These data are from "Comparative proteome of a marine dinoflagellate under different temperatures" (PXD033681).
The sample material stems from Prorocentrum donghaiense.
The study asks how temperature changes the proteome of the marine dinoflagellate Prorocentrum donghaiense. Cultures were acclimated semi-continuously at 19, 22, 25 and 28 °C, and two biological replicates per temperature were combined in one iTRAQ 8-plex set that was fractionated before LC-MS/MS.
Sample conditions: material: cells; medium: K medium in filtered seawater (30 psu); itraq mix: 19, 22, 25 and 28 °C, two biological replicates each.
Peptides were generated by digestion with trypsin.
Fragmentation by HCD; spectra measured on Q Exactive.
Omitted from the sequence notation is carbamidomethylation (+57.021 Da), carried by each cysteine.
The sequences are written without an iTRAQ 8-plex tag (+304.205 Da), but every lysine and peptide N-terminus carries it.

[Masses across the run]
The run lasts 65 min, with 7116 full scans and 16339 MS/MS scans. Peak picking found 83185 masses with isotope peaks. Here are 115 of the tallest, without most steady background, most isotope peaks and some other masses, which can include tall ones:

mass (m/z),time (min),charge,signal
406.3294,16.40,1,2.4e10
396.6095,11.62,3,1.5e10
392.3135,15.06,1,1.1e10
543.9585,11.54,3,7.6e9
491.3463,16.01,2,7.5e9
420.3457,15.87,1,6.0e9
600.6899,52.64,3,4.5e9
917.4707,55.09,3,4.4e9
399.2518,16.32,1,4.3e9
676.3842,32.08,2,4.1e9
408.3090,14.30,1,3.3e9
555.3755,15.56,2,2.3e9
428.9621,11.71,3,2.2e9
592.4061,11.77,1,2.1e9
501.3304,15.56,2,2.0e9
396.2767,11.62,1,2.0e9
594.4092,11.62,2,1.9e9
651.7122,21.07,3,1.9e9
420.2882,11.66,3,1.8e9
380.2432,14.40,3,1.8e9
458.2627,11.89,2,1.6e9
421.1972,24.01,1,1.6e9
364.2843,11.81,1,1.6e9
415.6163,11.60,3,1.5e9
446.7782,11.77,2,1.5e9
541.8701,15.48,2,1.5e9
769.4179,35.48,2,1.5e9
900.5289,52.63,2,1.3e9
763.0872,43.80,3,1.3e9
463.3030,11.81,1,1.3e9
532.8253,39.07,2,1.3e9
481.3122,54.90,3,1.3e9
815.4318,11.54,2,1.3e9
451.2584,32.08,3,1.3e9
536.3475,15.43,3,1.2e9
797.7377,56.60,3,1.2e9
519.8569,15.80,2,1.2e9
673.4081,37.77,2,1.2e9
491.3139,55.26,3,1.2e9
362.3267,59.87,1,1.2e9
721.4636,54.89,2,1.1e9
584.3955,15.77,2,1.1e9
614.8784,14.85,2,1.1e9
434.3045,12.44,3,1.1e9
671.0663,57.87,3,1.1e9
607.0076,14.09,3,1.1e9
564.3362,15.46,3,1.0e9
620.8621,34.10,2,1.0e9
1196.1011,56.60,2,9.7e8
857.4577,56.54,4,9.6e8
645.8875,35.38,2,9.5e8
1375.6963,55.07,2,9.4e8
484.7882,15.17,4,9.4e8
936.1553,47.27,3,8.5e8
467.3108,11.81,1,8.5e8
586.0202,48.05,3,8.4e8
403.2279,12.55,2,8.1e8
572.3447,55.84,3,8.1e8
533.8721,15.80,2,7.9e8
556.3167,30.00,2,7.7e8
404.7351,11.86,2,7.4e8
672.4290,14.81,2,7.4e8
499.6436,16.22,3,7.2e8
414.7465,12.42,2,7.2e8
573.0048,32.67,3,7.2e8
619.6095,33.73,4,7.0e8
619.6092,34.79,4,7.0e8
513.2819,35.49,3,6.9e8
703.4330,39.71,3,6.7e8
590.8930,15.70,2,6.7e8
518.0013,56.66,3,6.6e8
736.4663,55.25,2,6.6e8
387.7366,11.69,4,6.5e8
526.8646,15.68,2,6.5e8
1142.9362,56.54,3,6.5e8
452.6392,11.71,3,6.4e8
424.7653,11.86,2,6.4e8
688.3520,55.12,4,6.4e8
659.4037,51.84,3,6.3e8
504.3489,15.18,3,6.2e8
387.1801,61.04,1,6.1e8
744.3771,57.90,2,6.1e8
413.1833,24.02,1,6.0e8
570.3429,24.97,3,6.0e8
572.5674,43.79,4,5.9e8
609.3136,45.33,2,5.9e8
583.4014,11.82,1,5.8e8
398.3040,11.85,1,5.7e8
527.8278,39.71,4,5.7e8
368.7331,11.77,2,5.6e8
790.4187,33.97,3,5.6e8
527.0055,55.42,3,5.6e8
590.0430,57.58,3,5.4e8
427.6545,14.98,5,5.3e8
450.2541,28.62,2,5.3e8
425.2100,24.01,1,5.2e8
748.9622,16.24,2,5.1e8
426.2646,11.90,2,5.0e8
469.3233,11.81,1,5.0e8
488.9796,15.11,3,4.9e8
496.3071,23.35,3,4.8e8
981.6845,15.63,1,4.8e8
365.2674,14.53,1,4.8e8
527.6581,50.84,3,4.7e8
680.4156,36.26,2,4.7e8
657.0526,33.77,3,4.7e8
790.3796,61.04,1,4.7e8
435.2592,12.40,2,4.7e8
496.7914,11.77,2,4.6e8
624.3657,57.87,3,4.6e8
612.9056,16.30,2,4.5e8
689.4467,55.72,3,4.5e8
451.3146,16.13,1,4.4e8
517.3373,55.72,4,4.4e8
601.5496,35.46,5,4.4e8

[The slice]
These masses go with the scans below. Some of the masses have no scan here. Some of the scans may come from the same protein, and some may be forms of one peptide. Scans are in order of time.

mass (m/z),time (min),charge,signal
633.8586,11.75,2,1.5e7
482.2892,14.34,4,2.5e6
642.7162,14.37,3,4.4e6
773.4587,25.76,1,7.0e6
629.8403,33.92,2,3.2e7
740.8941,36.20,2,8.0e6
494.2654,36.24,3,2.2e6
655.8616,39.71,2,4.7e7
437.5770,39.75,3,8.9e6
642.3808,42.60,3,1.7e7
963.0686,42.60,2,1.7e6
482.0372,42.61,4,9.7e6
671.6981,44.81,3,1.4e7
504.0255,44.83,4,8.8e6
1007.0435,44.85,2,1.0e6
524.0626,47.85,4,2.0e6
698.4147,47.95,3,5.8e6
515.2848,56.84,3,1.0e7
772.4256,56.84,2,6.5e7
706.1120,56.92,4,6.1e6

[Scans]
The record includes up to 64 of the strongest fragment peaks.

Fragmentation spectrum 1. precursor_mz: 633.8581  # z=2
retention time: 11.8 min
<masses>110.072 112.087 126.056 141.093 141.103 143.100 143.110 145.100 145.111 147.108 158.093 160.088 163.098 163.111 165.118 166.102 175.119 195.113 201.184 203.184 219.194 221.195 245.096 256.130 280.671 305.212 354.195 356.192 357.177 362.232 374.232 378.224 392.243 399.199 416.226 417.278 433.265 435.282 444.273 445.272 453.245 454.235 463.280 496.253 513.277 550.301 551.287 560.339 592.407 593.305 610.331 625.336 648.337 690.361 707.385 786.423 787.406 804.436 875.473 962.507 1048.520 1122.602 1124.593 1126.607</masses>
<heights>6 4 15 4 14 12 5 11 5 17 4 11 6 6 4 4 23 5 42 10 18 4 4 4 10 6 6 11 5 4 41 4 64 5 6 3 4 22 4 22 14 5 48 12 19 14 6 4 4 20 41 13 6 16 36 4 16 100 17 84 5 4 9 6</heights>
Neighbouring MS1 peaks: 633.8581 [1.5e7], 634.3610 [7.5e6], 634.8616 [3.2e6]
Fragment annotation:
112.087 immonium R-NH3
158.093 y1-NH3
175.119 y1
195.113 int PP
305.212 tag ion
354.195 y7^2+
392.243 b1
399.199 y4-NH3
416.226 y4
445.272 b2-H2O
463.280 b2
496.253 y5-NH3
513.277 y5
560.339 b3
593.305 y6-NH3
610.331 y6
690.361 y7-NH3
707.385 y7
786.423 y8-H2O
787.406 y8-NH3
804.436 y8
875.473 y9
First choice: SAPPPPPSGR
Match probability: 99%

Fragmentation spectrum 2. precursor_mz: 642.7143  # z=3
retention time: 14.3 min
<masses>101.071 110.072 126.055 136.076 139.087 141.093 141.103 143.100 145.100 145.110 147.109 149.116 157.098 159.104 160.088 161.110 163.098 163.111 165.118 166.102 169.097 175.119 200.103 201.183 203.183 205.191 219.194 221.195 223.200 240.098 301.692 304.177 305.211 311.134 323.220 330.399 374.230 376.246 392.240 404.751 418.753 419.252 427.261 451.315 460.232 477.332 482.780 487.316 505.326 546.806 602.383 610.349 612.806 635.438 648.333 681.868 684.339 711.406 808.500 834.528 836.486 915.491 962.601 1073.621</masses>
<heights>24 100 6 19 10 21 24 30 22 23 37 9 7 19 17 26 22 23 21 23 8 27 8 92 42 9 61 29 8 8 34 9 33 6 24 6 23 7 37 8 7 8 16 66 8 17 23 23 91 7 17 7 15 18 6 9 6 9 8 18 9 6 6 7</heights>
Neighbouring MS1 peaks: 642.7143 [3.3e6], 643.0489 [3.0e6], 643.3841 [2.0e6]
Fragment annotation:
101.071 immonium Q
110.072 immonium H
305.211 tag ion
392.240 b1
418.753 b5^2+
451.315 y1
477.332 a2
482.780 b6^2+
487.316 b2-H2O
505.326 b2
546.806 b7^2+
602.383 b3
635.438 y3
681.868 b10^2+
711.406 y10^2+
834.528 y5
836.486 b5
962.601 y6
1073.621 y7-NH3
First choice: SLPPHQQAQALK
Match probability: 99%

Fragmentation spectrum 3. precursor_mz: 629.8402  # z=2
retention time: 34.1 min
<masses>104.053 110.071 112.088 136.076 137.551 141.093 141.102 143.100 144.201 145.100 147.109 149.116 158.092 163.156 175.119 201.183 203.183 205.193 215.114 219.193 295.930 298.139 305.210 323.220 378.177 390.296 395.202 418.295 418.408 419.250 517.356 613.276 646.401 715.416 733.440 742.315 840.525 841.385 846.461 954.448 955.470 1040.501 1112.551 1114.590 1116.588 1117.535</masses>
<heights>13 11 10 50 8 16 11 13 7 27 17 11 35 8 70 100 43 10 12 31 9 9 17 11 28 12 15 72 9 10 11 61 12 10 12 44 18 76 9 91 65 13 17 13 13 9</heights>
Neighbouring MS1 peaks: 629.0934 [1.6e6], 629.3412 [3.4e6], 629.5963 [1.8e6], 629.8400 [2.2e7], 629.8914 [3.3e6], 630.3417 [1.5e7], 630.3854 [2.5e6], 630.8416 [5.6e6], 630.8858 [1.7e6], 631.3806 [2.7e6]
Fragment annotation:
104.053 immonium M
112.088 immonium R-NH3
136.076 immonium Y
158.092 y1-NH3
175.119 y1
215.114 y2-NH3
298.139 y5-H2O^2+
305.210 tag ion
378.177 y3-NH3
390.296 a1
395.202 y3
418.295 b1
517.356 b2
613.276 y5
646.401 b3
715.416 b4-H2O
733.440 b4
742.315 y6
841.385 y7
846.461 b5-H2O
First choice: IVESMYGR
Match probability: 90%

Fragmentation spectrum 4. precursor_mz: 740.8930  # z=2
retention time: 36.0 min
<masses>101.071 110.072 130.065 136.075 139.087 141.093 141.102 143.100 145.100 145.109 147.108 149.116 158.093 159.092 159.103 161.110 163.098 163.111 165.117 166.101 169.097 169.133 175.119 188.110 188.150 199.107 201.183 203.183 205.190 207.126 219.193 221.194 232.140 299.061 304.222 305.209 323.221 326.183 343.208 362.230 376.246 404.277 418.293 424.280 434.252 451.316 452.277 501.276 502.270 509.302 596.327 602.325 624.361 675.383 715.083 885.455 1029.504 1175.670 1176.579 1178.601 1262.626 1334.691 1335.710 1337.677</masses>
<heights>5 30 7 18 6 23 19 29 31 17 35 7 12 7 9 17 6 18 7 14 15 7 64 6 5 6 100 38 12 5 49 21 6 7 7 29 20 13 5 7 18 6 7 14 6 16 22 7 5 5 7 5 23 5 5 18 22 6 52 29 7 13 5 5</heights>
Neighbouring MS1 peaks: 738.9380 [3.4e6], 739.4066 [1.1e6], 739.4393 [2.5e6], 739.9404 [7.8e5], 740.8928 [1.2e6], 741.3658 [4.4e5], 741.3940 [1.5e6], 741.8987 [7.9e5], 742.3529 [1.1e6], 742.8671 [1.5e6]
Fragment annotation:
158.093 y1-NH3
159.092 immonium W
175.119 y1
305.209 tag ion
326.183 y3-NH3
343.208 y3
424.280 a1
452.277 b1
501.276 y5
509.302 b2
596.327 b3
602.325 y6
675.383 b4-H2O
885.455 y8
1029.504 y10
First choice: FGSPWTSAPAR
Match probability: 99%

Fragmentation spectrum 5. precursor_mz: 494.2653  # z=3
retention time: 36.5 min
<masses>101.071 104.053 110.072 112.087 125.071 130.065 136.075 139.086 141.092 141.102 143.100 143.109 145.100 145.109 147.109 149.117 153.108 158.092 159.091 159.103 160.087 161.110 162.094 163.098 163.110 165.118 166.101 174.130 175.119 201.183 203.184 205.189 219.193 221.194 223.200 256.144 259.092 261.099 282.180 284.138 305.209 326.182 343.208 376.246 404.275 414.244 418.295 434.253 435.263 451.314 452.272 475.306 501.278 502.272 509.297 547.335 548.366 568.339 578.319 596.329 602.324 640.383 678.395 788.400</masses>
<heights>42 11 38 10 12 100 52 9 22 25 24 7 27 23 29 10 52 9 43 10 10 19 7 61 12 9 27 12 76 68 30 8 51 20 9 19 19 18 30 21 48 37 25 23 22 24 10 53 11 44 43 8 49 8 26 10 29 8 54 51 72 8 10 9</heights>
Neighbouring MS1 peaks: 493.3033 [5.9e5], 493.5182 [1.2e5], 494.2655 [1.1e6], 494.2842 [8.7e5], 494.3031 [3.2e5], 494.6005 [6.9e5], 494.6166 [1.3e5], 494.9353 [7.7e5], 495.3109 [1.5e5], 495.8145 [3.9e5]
Same neutral mass as scan 4, at another charge and at about the same time. Shared peaks include scan 4's b1, b2, b3, y1, y3, y5 and y6.
Fragment annotation:
112.087 immonium R-NH3
158.092 y1-NH3
159.091 immonium W
175.119 y1
305.209 tag ion
326.182 y3-NH3
343.208 y3
414.244 y4
452.272 b1
501.278 y5
509.297 b2
568.339 a3
578.319 b3-H2O
596.329 b3
602.324 y6
788.400 y7
First choice: FGSPWTSAPAR
Match probability: 99%

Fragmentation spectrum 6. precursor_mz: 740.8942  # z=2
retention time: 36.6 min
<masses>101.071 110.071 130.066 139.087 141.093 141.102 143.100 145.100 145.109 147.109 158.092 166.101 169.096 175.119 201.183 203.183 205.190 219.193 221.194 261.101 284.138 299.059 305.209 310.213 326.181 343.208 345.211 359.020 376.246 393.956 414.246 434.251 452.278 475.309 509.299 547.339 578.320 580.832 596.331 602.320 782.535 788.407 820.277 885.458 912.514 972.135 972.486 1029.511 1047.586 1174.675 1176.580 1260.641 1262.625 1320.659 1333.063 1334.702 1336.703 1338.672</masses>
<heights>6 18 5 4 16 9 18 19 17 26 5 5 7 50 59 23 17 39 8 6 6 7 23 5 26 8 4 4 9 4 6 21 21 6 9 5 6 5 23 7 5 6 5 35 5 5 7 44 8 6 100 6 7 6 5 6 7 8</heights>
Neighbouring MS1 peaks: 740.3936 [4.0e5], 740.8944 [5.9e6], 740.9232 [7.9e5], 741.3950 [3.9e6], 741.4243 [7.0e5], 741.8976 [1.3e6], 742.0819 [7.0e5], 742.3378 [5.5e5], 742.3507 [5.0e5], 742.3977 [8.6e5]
The same neutral mass as scan 5, at another charge and at about the same time. Recurring here: that scan's b1, b2, b3, y1, y3, y4, y6 and y7.
Fragment annotation:
158.092 y1-NH3
175.119 y1
326.181 y3-NH3
343.208 y3
414.246 y4
452.278 b1
509.299 b2
578.320 b3-H2O
596.331 b3
602.320 y6
788.407 y7
885.458 y8
972.486 y9
1029.511 y10
First choice: FGSPWTSAPAR
Match probability: 99%

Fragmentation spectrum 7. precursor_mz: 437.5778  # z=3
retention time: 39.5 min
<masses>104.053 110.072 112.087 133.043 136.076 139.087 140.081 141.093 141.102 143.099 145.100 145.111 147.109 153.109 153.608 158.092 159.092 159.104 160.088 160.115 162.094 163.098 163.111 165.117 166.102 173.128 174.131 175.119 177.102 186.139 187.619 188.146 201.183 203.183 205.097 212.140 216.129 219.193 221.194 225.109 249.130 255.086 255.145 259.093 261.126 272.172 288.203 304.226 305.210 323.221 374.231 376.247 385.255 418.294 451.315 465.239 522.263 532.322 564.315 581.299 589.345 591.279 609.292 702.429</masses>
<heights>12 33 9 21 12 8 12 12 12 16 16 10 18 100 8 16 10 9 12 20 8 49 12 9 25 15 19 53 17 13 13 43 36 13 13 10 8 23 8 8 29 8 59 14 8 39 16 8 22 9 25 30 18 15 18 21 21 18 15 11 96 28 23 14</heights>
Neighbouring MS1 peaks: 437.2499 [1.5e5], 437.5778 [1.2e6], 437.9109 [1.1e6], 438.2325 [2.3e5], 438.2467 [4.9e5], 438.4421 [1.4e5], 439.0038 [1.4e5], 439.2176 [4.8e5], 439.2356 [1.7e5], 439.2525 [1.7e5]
Fragment annotation:
112.087 immonium R-NH3
133.043 immonium C(cam)
158.092 y1-NH3
175.119 y1
255.145 y2-NH3
272.172 y2
305.210 tag ion
385.255 y3
465.239 b1
522.263 b2
532.322 y4
581.299 a3
589.345 y5
591.279 b3-H2O
609.292 b3
702.429 y6
First choice: CGSLGFLPR
Match probability: 99%

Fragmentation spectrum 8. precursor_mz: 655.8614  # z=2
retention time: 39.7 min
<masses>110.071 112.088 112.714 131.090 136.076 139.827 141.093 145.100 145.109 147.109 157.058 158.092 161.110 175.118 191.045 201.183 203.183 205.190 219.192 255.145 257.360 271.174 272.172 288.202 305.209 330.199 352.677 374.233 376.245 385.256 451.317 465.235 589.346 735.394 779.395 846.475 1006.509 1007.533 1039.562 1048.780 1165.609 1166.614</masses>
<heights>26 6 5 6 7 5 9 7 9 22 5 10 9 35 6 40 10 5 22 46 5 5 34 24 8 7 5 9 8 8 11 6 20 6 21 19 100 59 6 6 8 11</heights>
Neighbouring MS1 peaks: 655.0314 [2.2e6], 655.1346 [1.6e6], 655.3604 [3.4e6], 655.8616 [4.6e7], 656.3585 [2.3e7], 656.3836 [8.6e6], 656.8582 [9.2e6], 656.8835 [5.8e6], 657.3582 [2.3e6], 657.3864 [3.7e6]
The same neutral mass as scan 7, in a different charge state and at about the same time. Shared peaks include that scan's b1, y1, y2, y3 and y5.
Fragment annotation:
112.088 immonium R-NH3
158.092 y1-NH3
175.118 y1
255.145 y2-NH3
272.172 y2
385.256 y3
465.235 b1
589.346 y5
779.395 b5
846.475 y8
1039.562 b7
First choice: CGSLGFLPR
Match probability: 99%

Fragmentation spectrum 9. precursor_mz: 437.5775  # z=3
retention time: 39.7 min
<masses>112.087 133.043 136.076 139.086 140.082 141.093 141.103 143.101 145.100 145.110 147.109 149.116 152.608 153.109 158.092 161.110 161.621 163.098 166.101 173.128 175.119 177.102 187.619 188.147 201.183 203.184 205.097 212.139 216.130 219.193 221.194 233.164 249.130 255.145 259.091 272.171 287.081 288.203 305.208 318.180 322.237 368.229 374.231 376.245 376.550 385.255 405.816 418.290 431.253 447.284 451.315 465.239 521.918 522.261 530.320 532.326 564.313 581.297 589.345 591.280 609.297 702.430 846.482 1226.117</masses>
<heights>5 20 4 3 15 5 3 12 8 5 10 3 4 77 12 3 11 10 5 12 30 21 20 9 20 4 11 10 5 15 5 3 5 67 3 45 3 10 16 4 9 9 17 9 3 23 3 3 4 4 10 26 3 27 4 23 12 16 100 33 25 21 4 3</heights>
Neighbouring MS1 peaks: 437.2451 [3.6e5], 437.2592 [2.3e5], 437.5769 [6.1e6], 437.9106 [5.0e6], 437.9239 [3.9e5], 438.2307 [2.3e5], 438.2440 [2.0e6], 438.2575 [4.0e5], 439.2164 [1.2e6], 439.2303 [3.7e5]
Same precursor as scan 7 and at about the same time. The peaks in common include that scan's b2, b3, y1, y2, y3, y4, y5 and y6.
Fragment annotation:
112.087 immonium R-NH3
133.043 immonium C(cam)
158.092 y1-NH3
175.119 y1
177.102 int GF-CO
205.097 int GF
255.145 y2-NH3
272.171 y2
318.180 int LGF
368.229 y3-NH3
385.255 y3
465.239 b1
522.261 b2
532.326 y4
581.297 a3
589.345 y5
591.280 b3-H2O
609.297 b3
702.430 y6
846.482 y8
First choice: CGSLGFLPR
Match probability: 99%

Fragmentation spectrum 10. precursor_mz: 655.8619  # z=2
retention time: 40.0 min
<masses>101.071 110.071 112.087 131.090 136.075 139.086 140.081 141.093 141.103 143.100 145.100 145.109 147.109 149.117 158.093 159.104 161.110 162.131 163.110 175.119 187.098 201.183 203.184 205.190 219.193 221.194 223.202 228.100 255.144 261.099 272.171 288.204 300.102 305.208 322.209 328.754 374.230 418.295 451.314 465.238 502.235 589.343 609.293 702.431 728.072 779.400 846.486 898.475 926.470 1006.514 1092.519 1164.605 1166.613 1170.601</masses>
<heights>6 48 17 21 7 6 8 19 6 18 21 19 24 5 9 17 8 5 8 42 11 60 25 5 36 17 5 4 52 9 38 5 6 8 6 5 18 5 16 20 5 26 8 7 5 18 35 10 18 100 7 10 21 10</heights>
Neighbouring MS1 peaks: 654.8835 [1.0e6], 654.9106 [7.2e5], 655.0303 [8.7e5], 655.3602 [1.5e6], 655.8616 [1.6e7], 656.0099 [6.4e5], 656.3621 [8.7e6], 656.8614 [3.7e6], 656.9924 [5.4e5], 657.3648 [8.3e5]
Same precursor as scan 8 and at about the same time. Shared peaks include that scan's b1, b5, y1, y2, y5 and y8.
Fragment annotation:
112.087 immonium R-NH3
158.093 y1-NH3
175.119 y1
255.144 y2-NH3
272.171 y2
465.238 b1
589.343 y5
609.293 b3
702.431 y6
779.400 b5
846.486 y8
898.475 a6
926.470 b6
First choice: CGSLGFLPR
Match probability: 99%

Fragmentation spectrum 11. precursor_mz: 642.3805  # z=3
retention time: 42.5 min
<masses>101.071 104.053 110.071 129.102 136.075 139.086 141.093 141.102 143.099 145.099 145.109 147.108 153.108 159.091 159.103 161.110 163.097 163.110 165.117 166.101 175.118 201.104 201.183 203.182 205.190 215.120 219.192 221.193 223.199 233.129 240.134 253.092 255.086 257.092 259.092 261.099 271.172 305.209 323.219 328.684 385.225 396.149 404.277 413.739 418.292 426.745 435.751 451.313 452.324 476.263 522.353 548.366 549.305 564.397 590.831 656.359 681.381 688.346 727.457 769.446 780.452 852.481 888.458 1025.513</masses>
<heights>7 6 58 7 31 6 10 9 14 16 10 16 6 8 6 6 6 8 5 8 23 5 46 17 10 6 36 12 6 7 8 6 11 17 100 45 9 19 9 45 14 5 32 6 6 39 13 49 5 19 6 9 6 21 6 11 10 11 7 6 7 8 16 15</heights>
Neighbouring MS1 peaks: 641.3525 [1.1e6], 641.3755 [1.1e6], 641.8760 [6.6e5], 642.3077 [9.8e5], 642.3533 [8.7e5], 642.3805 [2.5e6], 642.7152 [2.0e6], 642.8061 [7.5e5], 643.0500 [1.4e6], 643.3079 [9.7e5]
Fragment annotation:
110.071 immonium H
136.075 immonium Y
271.172 b2^2+
305.209 tag ion
328.684 b3^2+
385.225 b4^2+
404.277 b1
426.745 b5-H2O^2+
435.751 b5^2+
451.313 y1
549.305 b7^2+
564.397 y2
590.831 b8-H2O^2+
656.359 b3
727.457 y3
769.446 b4
852.481 b5-H2O
First choice: VHDLTINTYLK
Match probability: 99%

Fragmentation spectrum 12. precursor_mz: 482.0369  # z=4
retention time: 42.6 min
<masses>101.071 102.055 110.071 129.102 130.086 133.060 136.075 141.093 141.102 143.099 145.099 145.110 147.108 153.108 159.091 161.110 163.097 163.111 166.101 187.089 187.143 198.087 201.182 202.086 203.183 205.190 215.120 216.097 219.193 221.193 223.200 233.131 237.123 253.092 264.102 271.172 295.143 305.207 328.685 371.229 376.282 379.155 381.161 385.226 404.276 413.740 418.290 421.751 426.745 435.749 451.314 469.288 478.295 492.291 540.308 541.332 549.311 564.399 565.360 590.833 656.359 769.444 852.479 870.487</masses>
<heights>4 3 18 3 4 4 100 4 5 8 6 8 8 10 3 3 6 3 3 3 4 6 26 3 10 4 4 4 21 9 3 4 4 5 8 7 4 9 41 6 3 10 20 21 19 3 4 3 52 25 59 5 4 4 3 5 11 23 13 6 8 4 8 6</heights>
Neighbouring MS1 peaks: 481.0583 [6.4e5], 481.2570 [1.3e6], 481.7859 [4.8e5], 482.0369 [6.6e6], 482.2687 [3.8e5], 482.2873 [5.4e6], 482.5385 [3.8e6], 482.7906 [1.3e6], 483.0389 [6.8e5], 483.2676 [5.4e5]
The same neutral mass as scan 11, at another charge and at about the same time. Recurring here: that scan's b3, b3^2+, b4, b4^2+, b5^2+, b7^2+, y1 and y2.
Fragment annotation:
110.071 immonium H
136.075 immonium Y
198.087 int NT-H2O
216.097 int NT
253.092 int HD
271.172 b2^2+
305.207 tag ion
328.685 b3^2+
376.282 a1
379.155 int NTY
385.226 b4^2+
404.276 b1
426.745 b5-H2O^2+
435.749 b5^2+
451.314 y1
492.291 b6^2+
540.308 b7-H2O^2+
541.332 b2
549.311 b7^2+
564.399 y2
590.833 b8-H2O^2+
656.359 b3
769.444 b4
852.479 b5-H2O
870.487 b5
First choice: VHDLTINTYLK
Match probability: 99%

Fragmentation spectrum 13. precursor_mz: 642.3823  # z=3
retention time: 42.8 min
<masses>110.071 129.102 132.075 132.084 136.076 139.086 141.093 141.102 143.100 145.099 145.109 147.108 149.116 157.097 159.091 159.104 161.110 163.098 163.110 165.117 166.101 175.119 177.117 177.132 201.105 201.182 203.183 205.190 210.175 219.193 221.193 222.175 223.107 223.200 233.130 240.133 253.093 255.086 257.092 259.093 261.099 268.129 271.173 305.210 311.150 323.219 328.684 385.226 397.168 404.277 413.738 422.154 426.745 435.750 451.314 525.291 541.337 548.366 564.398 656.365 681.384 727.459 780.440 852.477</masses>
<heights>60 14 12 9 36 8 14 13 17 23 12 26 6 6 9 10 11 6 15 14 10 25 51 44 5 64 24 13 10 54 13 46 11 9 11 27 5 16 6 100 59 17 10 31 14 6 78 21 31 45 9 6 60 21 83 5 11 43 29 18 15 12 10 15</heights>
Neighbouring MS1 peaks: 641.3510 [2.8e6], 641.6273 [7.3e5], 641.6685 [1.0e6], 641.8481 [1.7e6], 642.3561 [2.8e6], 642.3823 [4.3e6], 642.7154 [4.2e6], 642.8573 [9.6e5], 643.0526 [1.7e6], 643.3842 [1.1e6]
The same precursor as scan 11 and at about the same time. The peaks in common include scan 11's b2^2+, b3, b3^2+, b4^2+, b5^2+, y1, y2 and y3.
Fragment annotation:
110.071 immonium H
136.076 immonium Y
271.173 b2^2+
305.210 tag ion
328.684 b3^2+
385.226 b4^2+
404.277 b1
426.745 b5-H2O^2+
435.750 b5^2+
451.314 y1
541.337 b2
564.398 y2
656.365 b3
727.459 y3
852.477 b5-H2O
First choice: VHDLTINTYLK
Match probability: 99%

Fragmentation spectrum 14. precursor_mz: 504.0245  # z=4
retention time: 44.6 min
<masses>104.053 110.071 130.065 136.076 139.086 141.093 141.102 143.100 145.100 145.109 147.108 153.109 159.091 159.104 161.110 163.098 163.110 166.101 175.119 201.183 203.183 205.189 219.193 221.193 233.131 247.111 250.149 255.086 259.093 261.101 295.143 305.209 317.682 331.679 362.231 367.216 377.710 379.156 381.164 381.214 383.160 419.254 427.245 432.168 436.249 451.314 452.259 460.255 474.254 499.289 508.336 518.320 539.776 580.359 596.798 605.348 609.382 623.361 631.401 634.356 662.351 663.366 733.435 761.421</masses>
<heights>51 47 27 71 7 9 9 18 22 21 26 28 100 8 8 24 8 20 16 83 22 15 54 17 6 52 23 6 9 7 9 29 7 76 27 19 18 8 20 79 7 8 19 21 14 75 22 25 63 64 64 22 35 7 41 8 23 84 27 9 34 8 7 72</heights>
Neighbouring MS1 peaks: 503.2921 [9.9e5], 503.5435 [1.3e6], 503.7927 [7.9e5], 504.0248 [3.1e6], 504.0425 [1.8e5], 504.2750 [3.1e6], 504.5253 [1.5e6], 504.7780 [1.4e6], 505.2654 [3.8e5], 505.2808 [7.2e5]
Fragment annotation:
104.053 immonium M
110.071 immonium H
136.076 immonium Y
159.091 immonium W
250.149 b2^2+
305.209 tag ion
331.679 b3^2+
362.231 b1
381.214 b4^2+
432.168 int WMN
451.314 y1
474.254 b5^2+
499.289 b2
508.336 y2
539.776 b6^2+
596.798 b7^2+
605.348 y3-H2O
623.361 y3
634.356 a3
662.351 b3
761.421 b4
First choice: GHYVWMNVVDGK
Match probability: 99%

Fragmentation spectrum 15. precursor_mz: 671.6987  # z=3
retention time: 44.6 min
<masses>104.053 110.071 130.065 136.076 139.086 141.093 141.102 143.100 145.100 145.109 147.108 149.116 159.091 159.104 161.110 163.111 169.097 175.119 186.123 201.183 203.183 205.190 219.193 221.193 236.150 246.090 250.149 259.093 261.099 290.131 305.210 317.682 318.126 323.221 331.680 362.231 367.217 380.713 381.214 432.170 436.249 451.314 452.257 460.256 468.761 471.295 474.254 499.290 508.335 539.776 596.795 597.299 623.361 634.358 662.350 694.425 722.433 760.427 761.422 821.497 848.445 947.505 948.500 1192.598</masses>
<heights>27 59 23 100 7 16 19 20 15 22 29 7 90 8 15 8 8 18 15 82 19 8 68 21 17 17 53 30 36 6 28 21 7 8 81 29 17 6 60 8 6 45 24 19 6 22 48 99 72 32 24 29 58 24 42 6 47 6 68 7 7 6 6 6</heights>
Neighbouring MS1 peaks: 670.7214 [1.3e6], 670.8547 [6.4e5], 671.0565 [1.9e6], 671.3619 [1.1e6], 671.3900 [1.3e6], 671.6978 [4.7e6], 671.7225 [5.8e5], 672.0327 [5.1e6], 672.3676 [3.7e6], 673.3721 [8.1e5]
Same neutral mass as scan 14, at another charge and at about the same time. Recurring here: scan 14's b4, b4^2+, b5^2+, b6^2+, b7^2+, y1, y2 and y3.
Fragment annotation:
104.053 immonium M
110.071 immonium H
136.076 immonium Y
159.091 immonium W
246.090 int MN
250.149 b2^2+
290.131 int WM-CO
305.210 tag ion
318.126 int WM
331.680 b3^2+
362.231 b1
381.214 b4^2+
432.170 int WMN
451.314 y1
471.295 a2
474.254 b5^2+
499.290 b2
508.335 y2
539.776 b6^2+
596.795 b7^2+
597.299 b7^2+ M+1
623.361 y3
634.358 a3
662.350 b3
722.433 y4
761.422 b4
821.497 y5
947.505 b5
948.500 b5 M+1
1192.598 b7
First choice: GHYVWMNVVDGK
Match probability: 99%

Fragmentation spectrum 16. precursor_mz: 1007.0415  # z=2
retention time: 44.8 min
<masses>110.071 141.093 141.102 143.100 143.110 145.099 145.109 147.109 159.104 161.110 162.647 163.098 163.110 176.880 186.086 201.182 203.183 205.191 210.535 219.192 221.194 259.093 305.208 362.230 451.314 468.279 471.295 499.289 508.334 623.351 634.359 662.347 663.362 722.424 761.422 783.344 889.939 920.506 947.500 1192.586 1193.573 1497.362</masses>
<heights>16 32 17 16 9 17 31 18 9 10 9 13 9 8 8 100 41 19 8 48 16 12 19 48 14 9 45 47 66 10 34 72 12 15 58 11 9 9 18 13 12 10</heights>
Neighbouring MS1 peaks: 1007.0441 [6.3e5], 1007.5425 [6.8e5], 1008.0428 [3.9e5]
The same neutral mass as scan 14, at another charge and at about the same time. Shared peaks include scan 14's b1, b2, b3, b4, y1, y2 and y3.
Fragment annotation:
110.071 immonium H
305.208 tag ion
362.230 b1
451.314 y1
468.279 y6^2+
471.295 a2
499.289 b2
508.334 y2
623.351 y3
634.359 a3
662.347 b3
722.424 y4
761.422 b4
947.500 b5
1192.586 b7
First choice: GHYVWMNVVDGK
Match probability: 99%

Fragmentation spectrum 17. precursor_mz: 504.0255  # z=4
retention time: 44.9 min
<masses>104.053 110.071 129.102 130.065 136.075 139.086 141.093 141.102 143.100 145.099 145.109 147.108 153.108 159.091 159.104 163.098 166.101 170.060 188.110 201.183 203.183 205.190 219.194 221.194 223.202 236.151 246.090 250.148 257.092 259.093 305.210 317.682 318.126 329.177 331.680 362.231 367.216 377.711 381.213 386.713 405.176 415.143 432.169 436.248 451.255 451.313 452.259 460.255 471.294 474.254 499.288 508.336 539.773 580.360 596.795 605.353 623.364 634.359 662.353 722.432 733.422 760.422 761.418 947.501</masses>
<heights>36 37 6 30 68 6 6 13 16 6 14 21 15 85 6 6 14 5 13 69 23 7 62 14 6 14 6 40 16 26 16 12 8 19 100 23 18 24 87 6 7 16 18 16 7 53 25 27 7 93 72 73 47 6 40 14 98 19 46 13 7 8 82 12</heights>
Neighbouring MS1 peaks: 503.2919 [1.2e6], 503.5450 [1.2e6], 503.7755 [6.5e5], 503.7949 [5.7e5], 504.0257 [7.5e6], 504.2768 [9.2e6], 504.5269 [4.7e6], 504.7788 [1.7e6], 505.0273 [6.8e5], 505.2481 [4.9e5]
The same neutral mass as scan 15, in a different charge state and at about the same time. Shared peaks include scan 15's b5, b5^2+, b6^2+, b7^2+, y1, y2, y3 and y4.
Fragment annotation:
104.053 immonium M
110.071 immonium H
136.075 immonium Y
159.091 immonium W
246.090 int MN
250.148 b2^2+
305.210 tag ion
318.126 int WM
331.680 b3^2+
362.231 b1
381.213 b4^2+
432.169 int WMN
451.313 y1
471.294 a2
474.254 b5^2+
499.288 b2
508.336 y2
539.773 b6^2+
596.795 b7^2+
605.353 y3-H2O
623.364 y3
634.359 a3
662.353 b3
722.432 y4
733.422 a4
761.418 b4
947.501 b5
First choice: GHYVWMNVVDGK
Match probability: 99%

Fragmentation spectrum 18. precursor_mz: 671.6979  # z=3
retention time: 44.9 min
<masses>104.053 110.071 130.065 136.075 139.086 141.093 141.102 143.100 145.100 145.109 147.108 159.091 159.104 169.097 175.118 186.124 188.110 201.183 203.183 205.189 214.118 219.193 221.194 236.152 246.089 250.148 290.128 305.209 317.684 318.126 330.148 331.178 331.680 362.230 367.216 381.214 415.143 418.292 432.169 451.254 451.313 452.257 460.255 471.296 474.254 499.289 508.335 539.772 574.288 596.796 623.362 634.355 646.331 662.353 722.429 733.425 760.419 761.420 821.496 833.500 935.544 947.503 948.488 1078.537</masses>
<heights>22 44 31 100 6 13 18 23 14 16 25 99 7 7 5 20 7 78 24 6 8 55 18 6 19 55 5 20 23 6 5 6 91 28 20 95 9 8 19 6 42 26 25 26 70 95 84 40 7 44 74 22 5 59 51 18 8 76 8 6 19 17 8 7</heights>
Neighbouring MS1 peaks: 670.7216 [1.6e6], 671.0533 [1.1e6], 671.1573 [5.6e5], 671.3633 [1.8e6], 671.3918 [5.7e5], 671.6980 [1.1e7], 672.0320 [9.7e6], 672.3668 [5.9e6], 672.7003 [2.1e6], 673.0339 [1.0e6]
The same neutral mass as scan 17, in a different charge state and at about the same time. The peaks in common include scan 17's b5, b5^2+, b6^2+, b7^2+, y1, y2, y3 and y4.
Fragment annotation:
104.053 immonium M
110.071 immonium H
136.075 immonium Y
159.091 immonium W
186.124 int NV-CO
214.118 int NV
246.089 int MN
250.148 b2^2+
290.128 int WM-CO
305.209 tag ion
318.126 int WM
331.680 b3^2+
362.230 b1
381.214 b4^2+
432.169 int WMN
451.313 y1
471.296 a2
474.254 b5^2+
499.289 b2
508.335 y2
539.772 b6^2+
596.796 b7^2+
623.362 y3
634.355 a3
646.331 b8^2+
662.353 b3
722.429 y4
733.425 a4
761.420 b4
821.496 y5
935.544 y6
947.503 b5
1078.537 b6
First choice: GHYVWMNVVDGK
Match probability: 99%

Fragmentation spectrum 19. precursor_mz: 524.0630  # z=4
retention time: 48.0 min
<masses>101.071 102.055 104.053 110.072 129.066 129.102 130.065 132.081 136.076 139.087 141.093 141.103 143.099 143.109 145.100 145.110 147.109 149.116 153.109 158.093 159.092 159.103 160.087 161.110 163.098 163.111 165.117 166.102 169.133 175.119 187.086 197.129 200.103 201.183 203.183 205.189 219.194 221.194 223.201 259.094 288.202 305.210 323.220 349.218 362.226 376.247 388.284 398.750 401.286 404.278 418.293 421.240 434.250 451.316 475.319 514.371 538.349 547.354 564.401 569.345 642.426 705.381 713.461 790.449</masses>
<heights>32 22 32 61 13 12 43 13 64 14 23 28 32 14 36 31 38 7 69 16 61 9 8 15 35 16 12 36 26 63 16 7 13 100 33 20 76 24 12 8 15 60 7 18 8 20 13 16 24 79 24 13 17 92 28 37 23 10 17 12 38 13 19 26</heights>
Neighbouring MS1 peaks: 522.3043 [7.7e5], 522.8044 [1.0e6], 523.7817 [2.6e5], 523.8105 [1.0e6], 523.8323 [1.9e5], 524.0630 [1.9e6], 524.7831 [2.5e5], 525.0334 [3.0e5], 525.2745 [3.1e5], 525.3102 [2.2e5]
Fragment annotation:
101.071 immonium Q
102.055 immonium E
158.093 y1-NH3
159.092 immonium W
175.119 y1
288.202 y2
305.210 tag ion
401.286 y3
404.278 b1
514.371 y4
569.345 b4^2+
642.426 y5
705.381 b3
713.461 y6
790.449 b8^2+
First choice: VWDKNEAQILLR
Match probability: 99%

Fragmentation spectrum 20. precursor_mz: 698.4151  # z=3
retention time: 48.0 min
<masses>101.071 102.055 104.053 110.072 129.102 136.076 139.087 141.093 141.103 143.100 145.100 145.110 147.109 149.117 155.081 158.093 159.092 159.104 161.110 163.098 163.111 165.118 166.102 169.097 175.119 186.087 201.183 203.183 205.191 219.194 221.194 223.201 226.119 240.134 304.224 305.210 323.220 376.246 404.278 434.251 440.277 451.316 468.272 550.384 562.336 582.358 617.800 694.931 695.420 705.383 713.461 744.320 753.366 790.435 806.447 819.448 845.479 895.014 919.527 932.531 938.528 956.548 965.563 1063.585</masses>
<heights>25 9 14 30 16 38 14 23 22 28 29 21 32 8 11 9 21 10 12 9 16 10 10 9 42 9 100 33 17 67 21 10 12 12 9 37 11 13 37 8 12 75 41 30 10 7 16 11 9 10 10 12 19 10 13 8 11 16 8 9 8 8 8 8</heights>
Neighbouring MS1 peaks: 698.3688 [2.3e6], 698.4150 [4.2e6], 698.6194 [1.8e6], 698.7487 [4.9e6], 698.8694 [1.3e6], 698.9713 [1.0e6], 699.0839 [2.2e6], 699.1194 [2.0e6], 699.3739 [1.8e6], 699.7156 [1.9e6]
Same neutral mass as scan 19, at another charge and at about the same time. Recurring here: scan 19's b1, b3, b8^2+, y1 and y6.
Fragment annotation:
101.071 immonium Q
102.055 immonium E
158.093 y1-NH3
159.092 immonium W
175.119 y1
305.210 tag ion
404.278 b1
694.931 y9^2+
705.383 b3
713.461 y6
790.435 b8^2+
845.479 y11^2+
895.014 b10-NH3^2+
938.528 y8-H2O
956.548 y8
First choice: VWDKNEAQILLR
Match probability: 99%

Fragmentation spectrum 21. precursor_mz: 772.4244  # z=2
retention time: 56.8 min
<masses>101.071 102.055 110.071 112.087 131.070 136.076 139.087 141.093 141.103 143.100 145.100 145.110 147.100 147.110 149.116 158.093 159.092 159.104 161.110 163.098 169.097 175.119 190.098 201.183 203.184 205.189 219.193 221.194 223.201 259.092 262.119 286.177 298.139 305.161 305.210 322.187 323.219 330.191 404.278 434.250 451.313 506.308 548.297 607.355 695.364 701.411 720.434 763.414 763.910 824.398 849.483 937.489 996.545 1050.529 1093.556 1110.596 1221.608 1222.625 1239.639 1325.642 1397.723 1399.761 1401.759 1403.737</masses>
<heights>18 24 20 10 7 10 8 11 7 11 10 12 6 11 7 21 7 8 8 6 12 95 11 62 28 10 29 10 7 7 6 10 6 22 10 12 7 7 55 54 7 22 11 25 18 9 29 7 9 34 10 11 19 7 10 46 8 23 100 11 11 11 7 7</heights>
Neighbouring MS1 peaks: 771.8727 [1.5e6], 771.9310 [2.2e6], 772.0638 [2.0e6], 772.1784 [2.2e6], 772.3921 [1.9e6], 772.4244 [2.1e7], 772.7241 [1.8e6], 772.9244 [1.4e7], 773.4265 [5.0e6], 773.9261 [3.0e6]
Fragment annotation:
102.055 immonium E
112.087 immonium R-NH3
158.093 y1-NH3
175.119 y1
262.119 int NF
286.177 int ITA
305.161 y2-NH3
305.210 tag ion
322.187 y2
434.250 b1
506.308 y4
548.297 b2
607.355 y5
695.364 b3
720.434 y6
763.414 parent-H2O^2+
763.910 parent-NH3^2+
824.398 b4
849.483 y7
937.489 b5
996.545 y8
1093.556 y9-NH3
1110.596 y9
First choice: ENFEITALFR
Match probability: 99%

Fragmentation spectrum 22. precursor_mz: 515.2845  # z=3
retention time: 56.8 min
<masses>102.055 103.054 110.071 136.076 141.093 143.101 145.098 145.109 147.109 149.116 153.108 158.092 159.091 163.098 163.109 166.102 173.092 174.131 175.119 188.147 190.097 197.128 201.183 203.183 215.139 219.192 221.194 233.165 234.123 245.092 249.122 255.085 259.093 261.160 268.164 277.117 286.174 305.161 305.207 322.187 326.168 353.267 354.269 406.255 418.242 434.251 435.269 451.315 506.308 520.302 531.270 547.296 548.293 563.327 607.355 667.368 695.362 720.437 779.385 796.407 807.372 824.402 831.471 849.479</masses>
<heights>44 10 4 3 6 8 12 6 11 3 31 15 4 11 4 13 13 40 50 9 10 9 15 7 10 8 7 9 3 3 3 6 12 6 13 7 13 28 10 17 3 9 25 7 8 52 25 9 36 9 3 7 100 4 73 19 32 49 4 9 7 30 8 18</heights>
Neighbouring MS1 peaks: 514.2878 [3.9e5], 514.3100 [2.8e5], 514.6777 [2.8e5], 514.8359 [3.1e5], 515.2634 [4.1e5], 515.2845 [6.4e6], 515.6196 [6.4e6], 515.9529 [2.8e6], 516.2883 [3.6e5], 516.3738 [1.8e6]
Same neutral mass as scan 21, at another charge and at about the same time. Recurring here: scan 21's b3, b4, y1, y2, y4, y5, y6 and y7.
Fragment annotation:
102.055 immonium E
145.098 int TA-CO
158.092 y1-NH3
173.092 int TA
175.119 y1
197.128 int IT-H2O
215.139 int IT
233.165 int LF-CO
249.122 int FE-CO
261.160 int LF
268.164 int ITA-H2O
277.117 int FE
286.174 int ITA
305.161 y2-NH3
322.187 y2
406.255 a1
418.242 y3-NH3
434.251 b1
435.269 y3
506.308 y4
520.302 a2
531.270 b2-NH3
548.293 b2
607.355 y5
667.368 a3
695.362 b3
720.437 y6
796.407 a4
807.372 b4-NH3
824.402 b4
831.471 y7-H2O
849.479 y7
First choice: ENFEITALFR
Match probability: 99%

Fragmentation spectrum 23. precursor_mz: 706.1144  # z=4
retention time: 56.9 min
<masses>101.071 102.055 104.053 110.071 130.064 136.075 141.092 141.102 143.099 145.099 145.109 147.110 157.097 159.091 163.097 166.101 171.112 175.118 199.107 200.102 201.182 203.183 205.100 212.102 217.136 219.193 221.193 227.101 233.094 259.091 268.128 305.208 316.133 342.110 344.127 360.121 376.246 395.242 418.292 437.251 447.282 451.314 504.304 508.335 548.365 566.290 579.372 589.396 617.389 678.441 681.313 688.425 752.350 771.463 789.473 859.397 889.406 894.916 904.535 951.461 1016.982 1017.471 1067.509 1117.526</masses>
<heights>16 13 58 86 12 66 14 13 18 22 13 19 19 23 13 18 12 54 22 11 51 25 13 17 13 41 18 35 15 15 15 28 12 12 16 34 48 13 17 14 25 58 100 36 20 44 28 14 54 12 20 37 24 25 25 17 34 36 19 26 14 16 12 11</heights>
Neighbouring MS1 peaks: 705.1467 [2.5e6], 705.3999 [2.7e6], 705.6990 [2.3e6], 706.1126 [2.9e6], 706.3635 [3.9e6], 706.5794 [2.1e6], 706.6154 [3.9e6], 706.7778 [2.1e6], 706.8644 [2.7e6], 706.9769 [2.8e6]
Fragment annotation:
102.055 immonium E
104.053 immonium M
110.071 immonium H
136.075 immonium Y
171.112 int GL
175.118 y1
205.100 int TM-CO
233.094 int TM
376.246 b1
437.251 y3
447.282 b2
504.304 b3
566.290 y4
589.396 a4
617.389 b4
681.313 y5
688.425 b5
752.350 y6
771.463 b6-H2O
789.473 b6
859.397 y14^2+
889.406 y7
894.916 y15^2+
951.461 y16^2+
1016.982 y17^2+
1067.509 y18^2+
1117.526 y9
First choice: AAGLATMIATMRPDIDHADEYVR
Match probability: 99%

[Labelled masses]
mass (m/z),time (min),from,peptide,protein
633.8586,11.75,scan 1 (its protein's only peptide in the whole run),SAPPPPPSGR,RNA helicase (A0ABN9UBX8) (rests on one peptide)
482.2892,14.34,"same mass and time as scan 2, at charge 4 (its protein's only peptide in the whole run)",SLPPHQQAQALK,Uncharacterized protein (A0ABN9TYH3) (rests on one peptide)
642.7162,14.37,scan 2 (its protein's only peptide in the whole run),SLPPHQQAQALK,Uncharacterized protein (A0ABN9TYH3) (rests on one peptide)
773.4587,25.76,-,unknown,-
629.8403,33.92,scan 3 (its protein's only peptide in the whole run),IVESMYGR,DJ-1/PfpI domain-containing protein (A0ABN9W8N3) (rests on one peptide)
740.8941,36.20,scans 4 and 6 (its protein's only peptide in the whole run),FGSPWTSAPAR,Reverse transcriptase Ty1/copia-type domain-containing protein (A0ABN9YK40) (rests on one peptide)
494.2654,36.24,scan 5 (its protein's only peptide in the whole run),FGSPWTSAPAR,Reverse transcriptase Ty1/copia-type domain-containing protein (A0ABN9YK40) (rests on one peptide)
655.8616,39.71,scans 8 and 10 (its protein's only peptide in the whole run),CGSLGFLPR,60S ribosomal protein L3 (A0ABN9Q1V9) (rests on one peptide)
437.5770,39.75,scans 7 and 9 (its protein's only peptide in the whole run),CGSLGFLPR,60S ribosomal protein L3 (A0ABN9Q1V9) (rests on one peptide)
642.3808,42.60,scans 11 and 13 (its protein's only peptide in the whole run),VHDLTINTYLK,Signal peptidase complex subunit 3 (A0ABN9YFT8) (rests on one peptide)
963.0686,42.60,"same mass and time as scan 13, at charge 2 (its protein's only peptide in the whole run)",VHDLTINTYLK,Signal peptidase complex subunit 3 (A0ABN9YFT8) (rests on one peptide)
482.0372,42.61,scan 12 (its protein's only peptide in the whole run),VHDLTINTYLK,Signal peptidase complex subunit 3 (A0ABN9YFT8) (rests on one peptide)
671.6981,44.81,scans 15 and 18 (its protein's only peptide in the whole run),GHYVWMNVVDGK,Uncharacterized protein (A0ABN9WGU6) (rests on one peptide)
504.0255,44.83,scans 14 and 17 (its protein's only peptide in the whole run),GHYVWMNVVDGK,Uncharacterized protein (A0ABN9WGU6) (rests on one peptide)
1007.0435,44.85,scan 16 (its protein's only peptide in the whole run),GHYVWMNVVDGK,Uncharacterized protein (A0ABN9WGU6) (rests on one peptide)
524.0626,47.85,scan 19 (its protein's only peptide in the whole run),VWDKNEAQILLR,DNA topoisomerase (A0ABN9SYD0) (rests on one peptide)
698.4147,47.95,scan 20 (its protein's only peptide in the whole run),VWDKNEAQILLR,DNA topoisomerase (A0ABN9SYD0) (rests on one peptide)
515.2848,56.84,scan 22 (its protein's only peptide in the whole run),ENFEITALFR,Uncharacterized protein (A0ABN9PDX6) (rests on one peptide)
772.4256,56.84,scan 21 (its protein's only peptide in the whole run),ENFEITALFR,Uncharacterized protein (A0ABN9PDX6) (rests on one peptide)
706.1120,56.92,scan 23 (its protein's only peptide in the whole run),AAGLATMIATMRPDIDHADEYVR,Splicing factor 3B subunit 1 (A0ABN9YGS2) (rests on one peptide)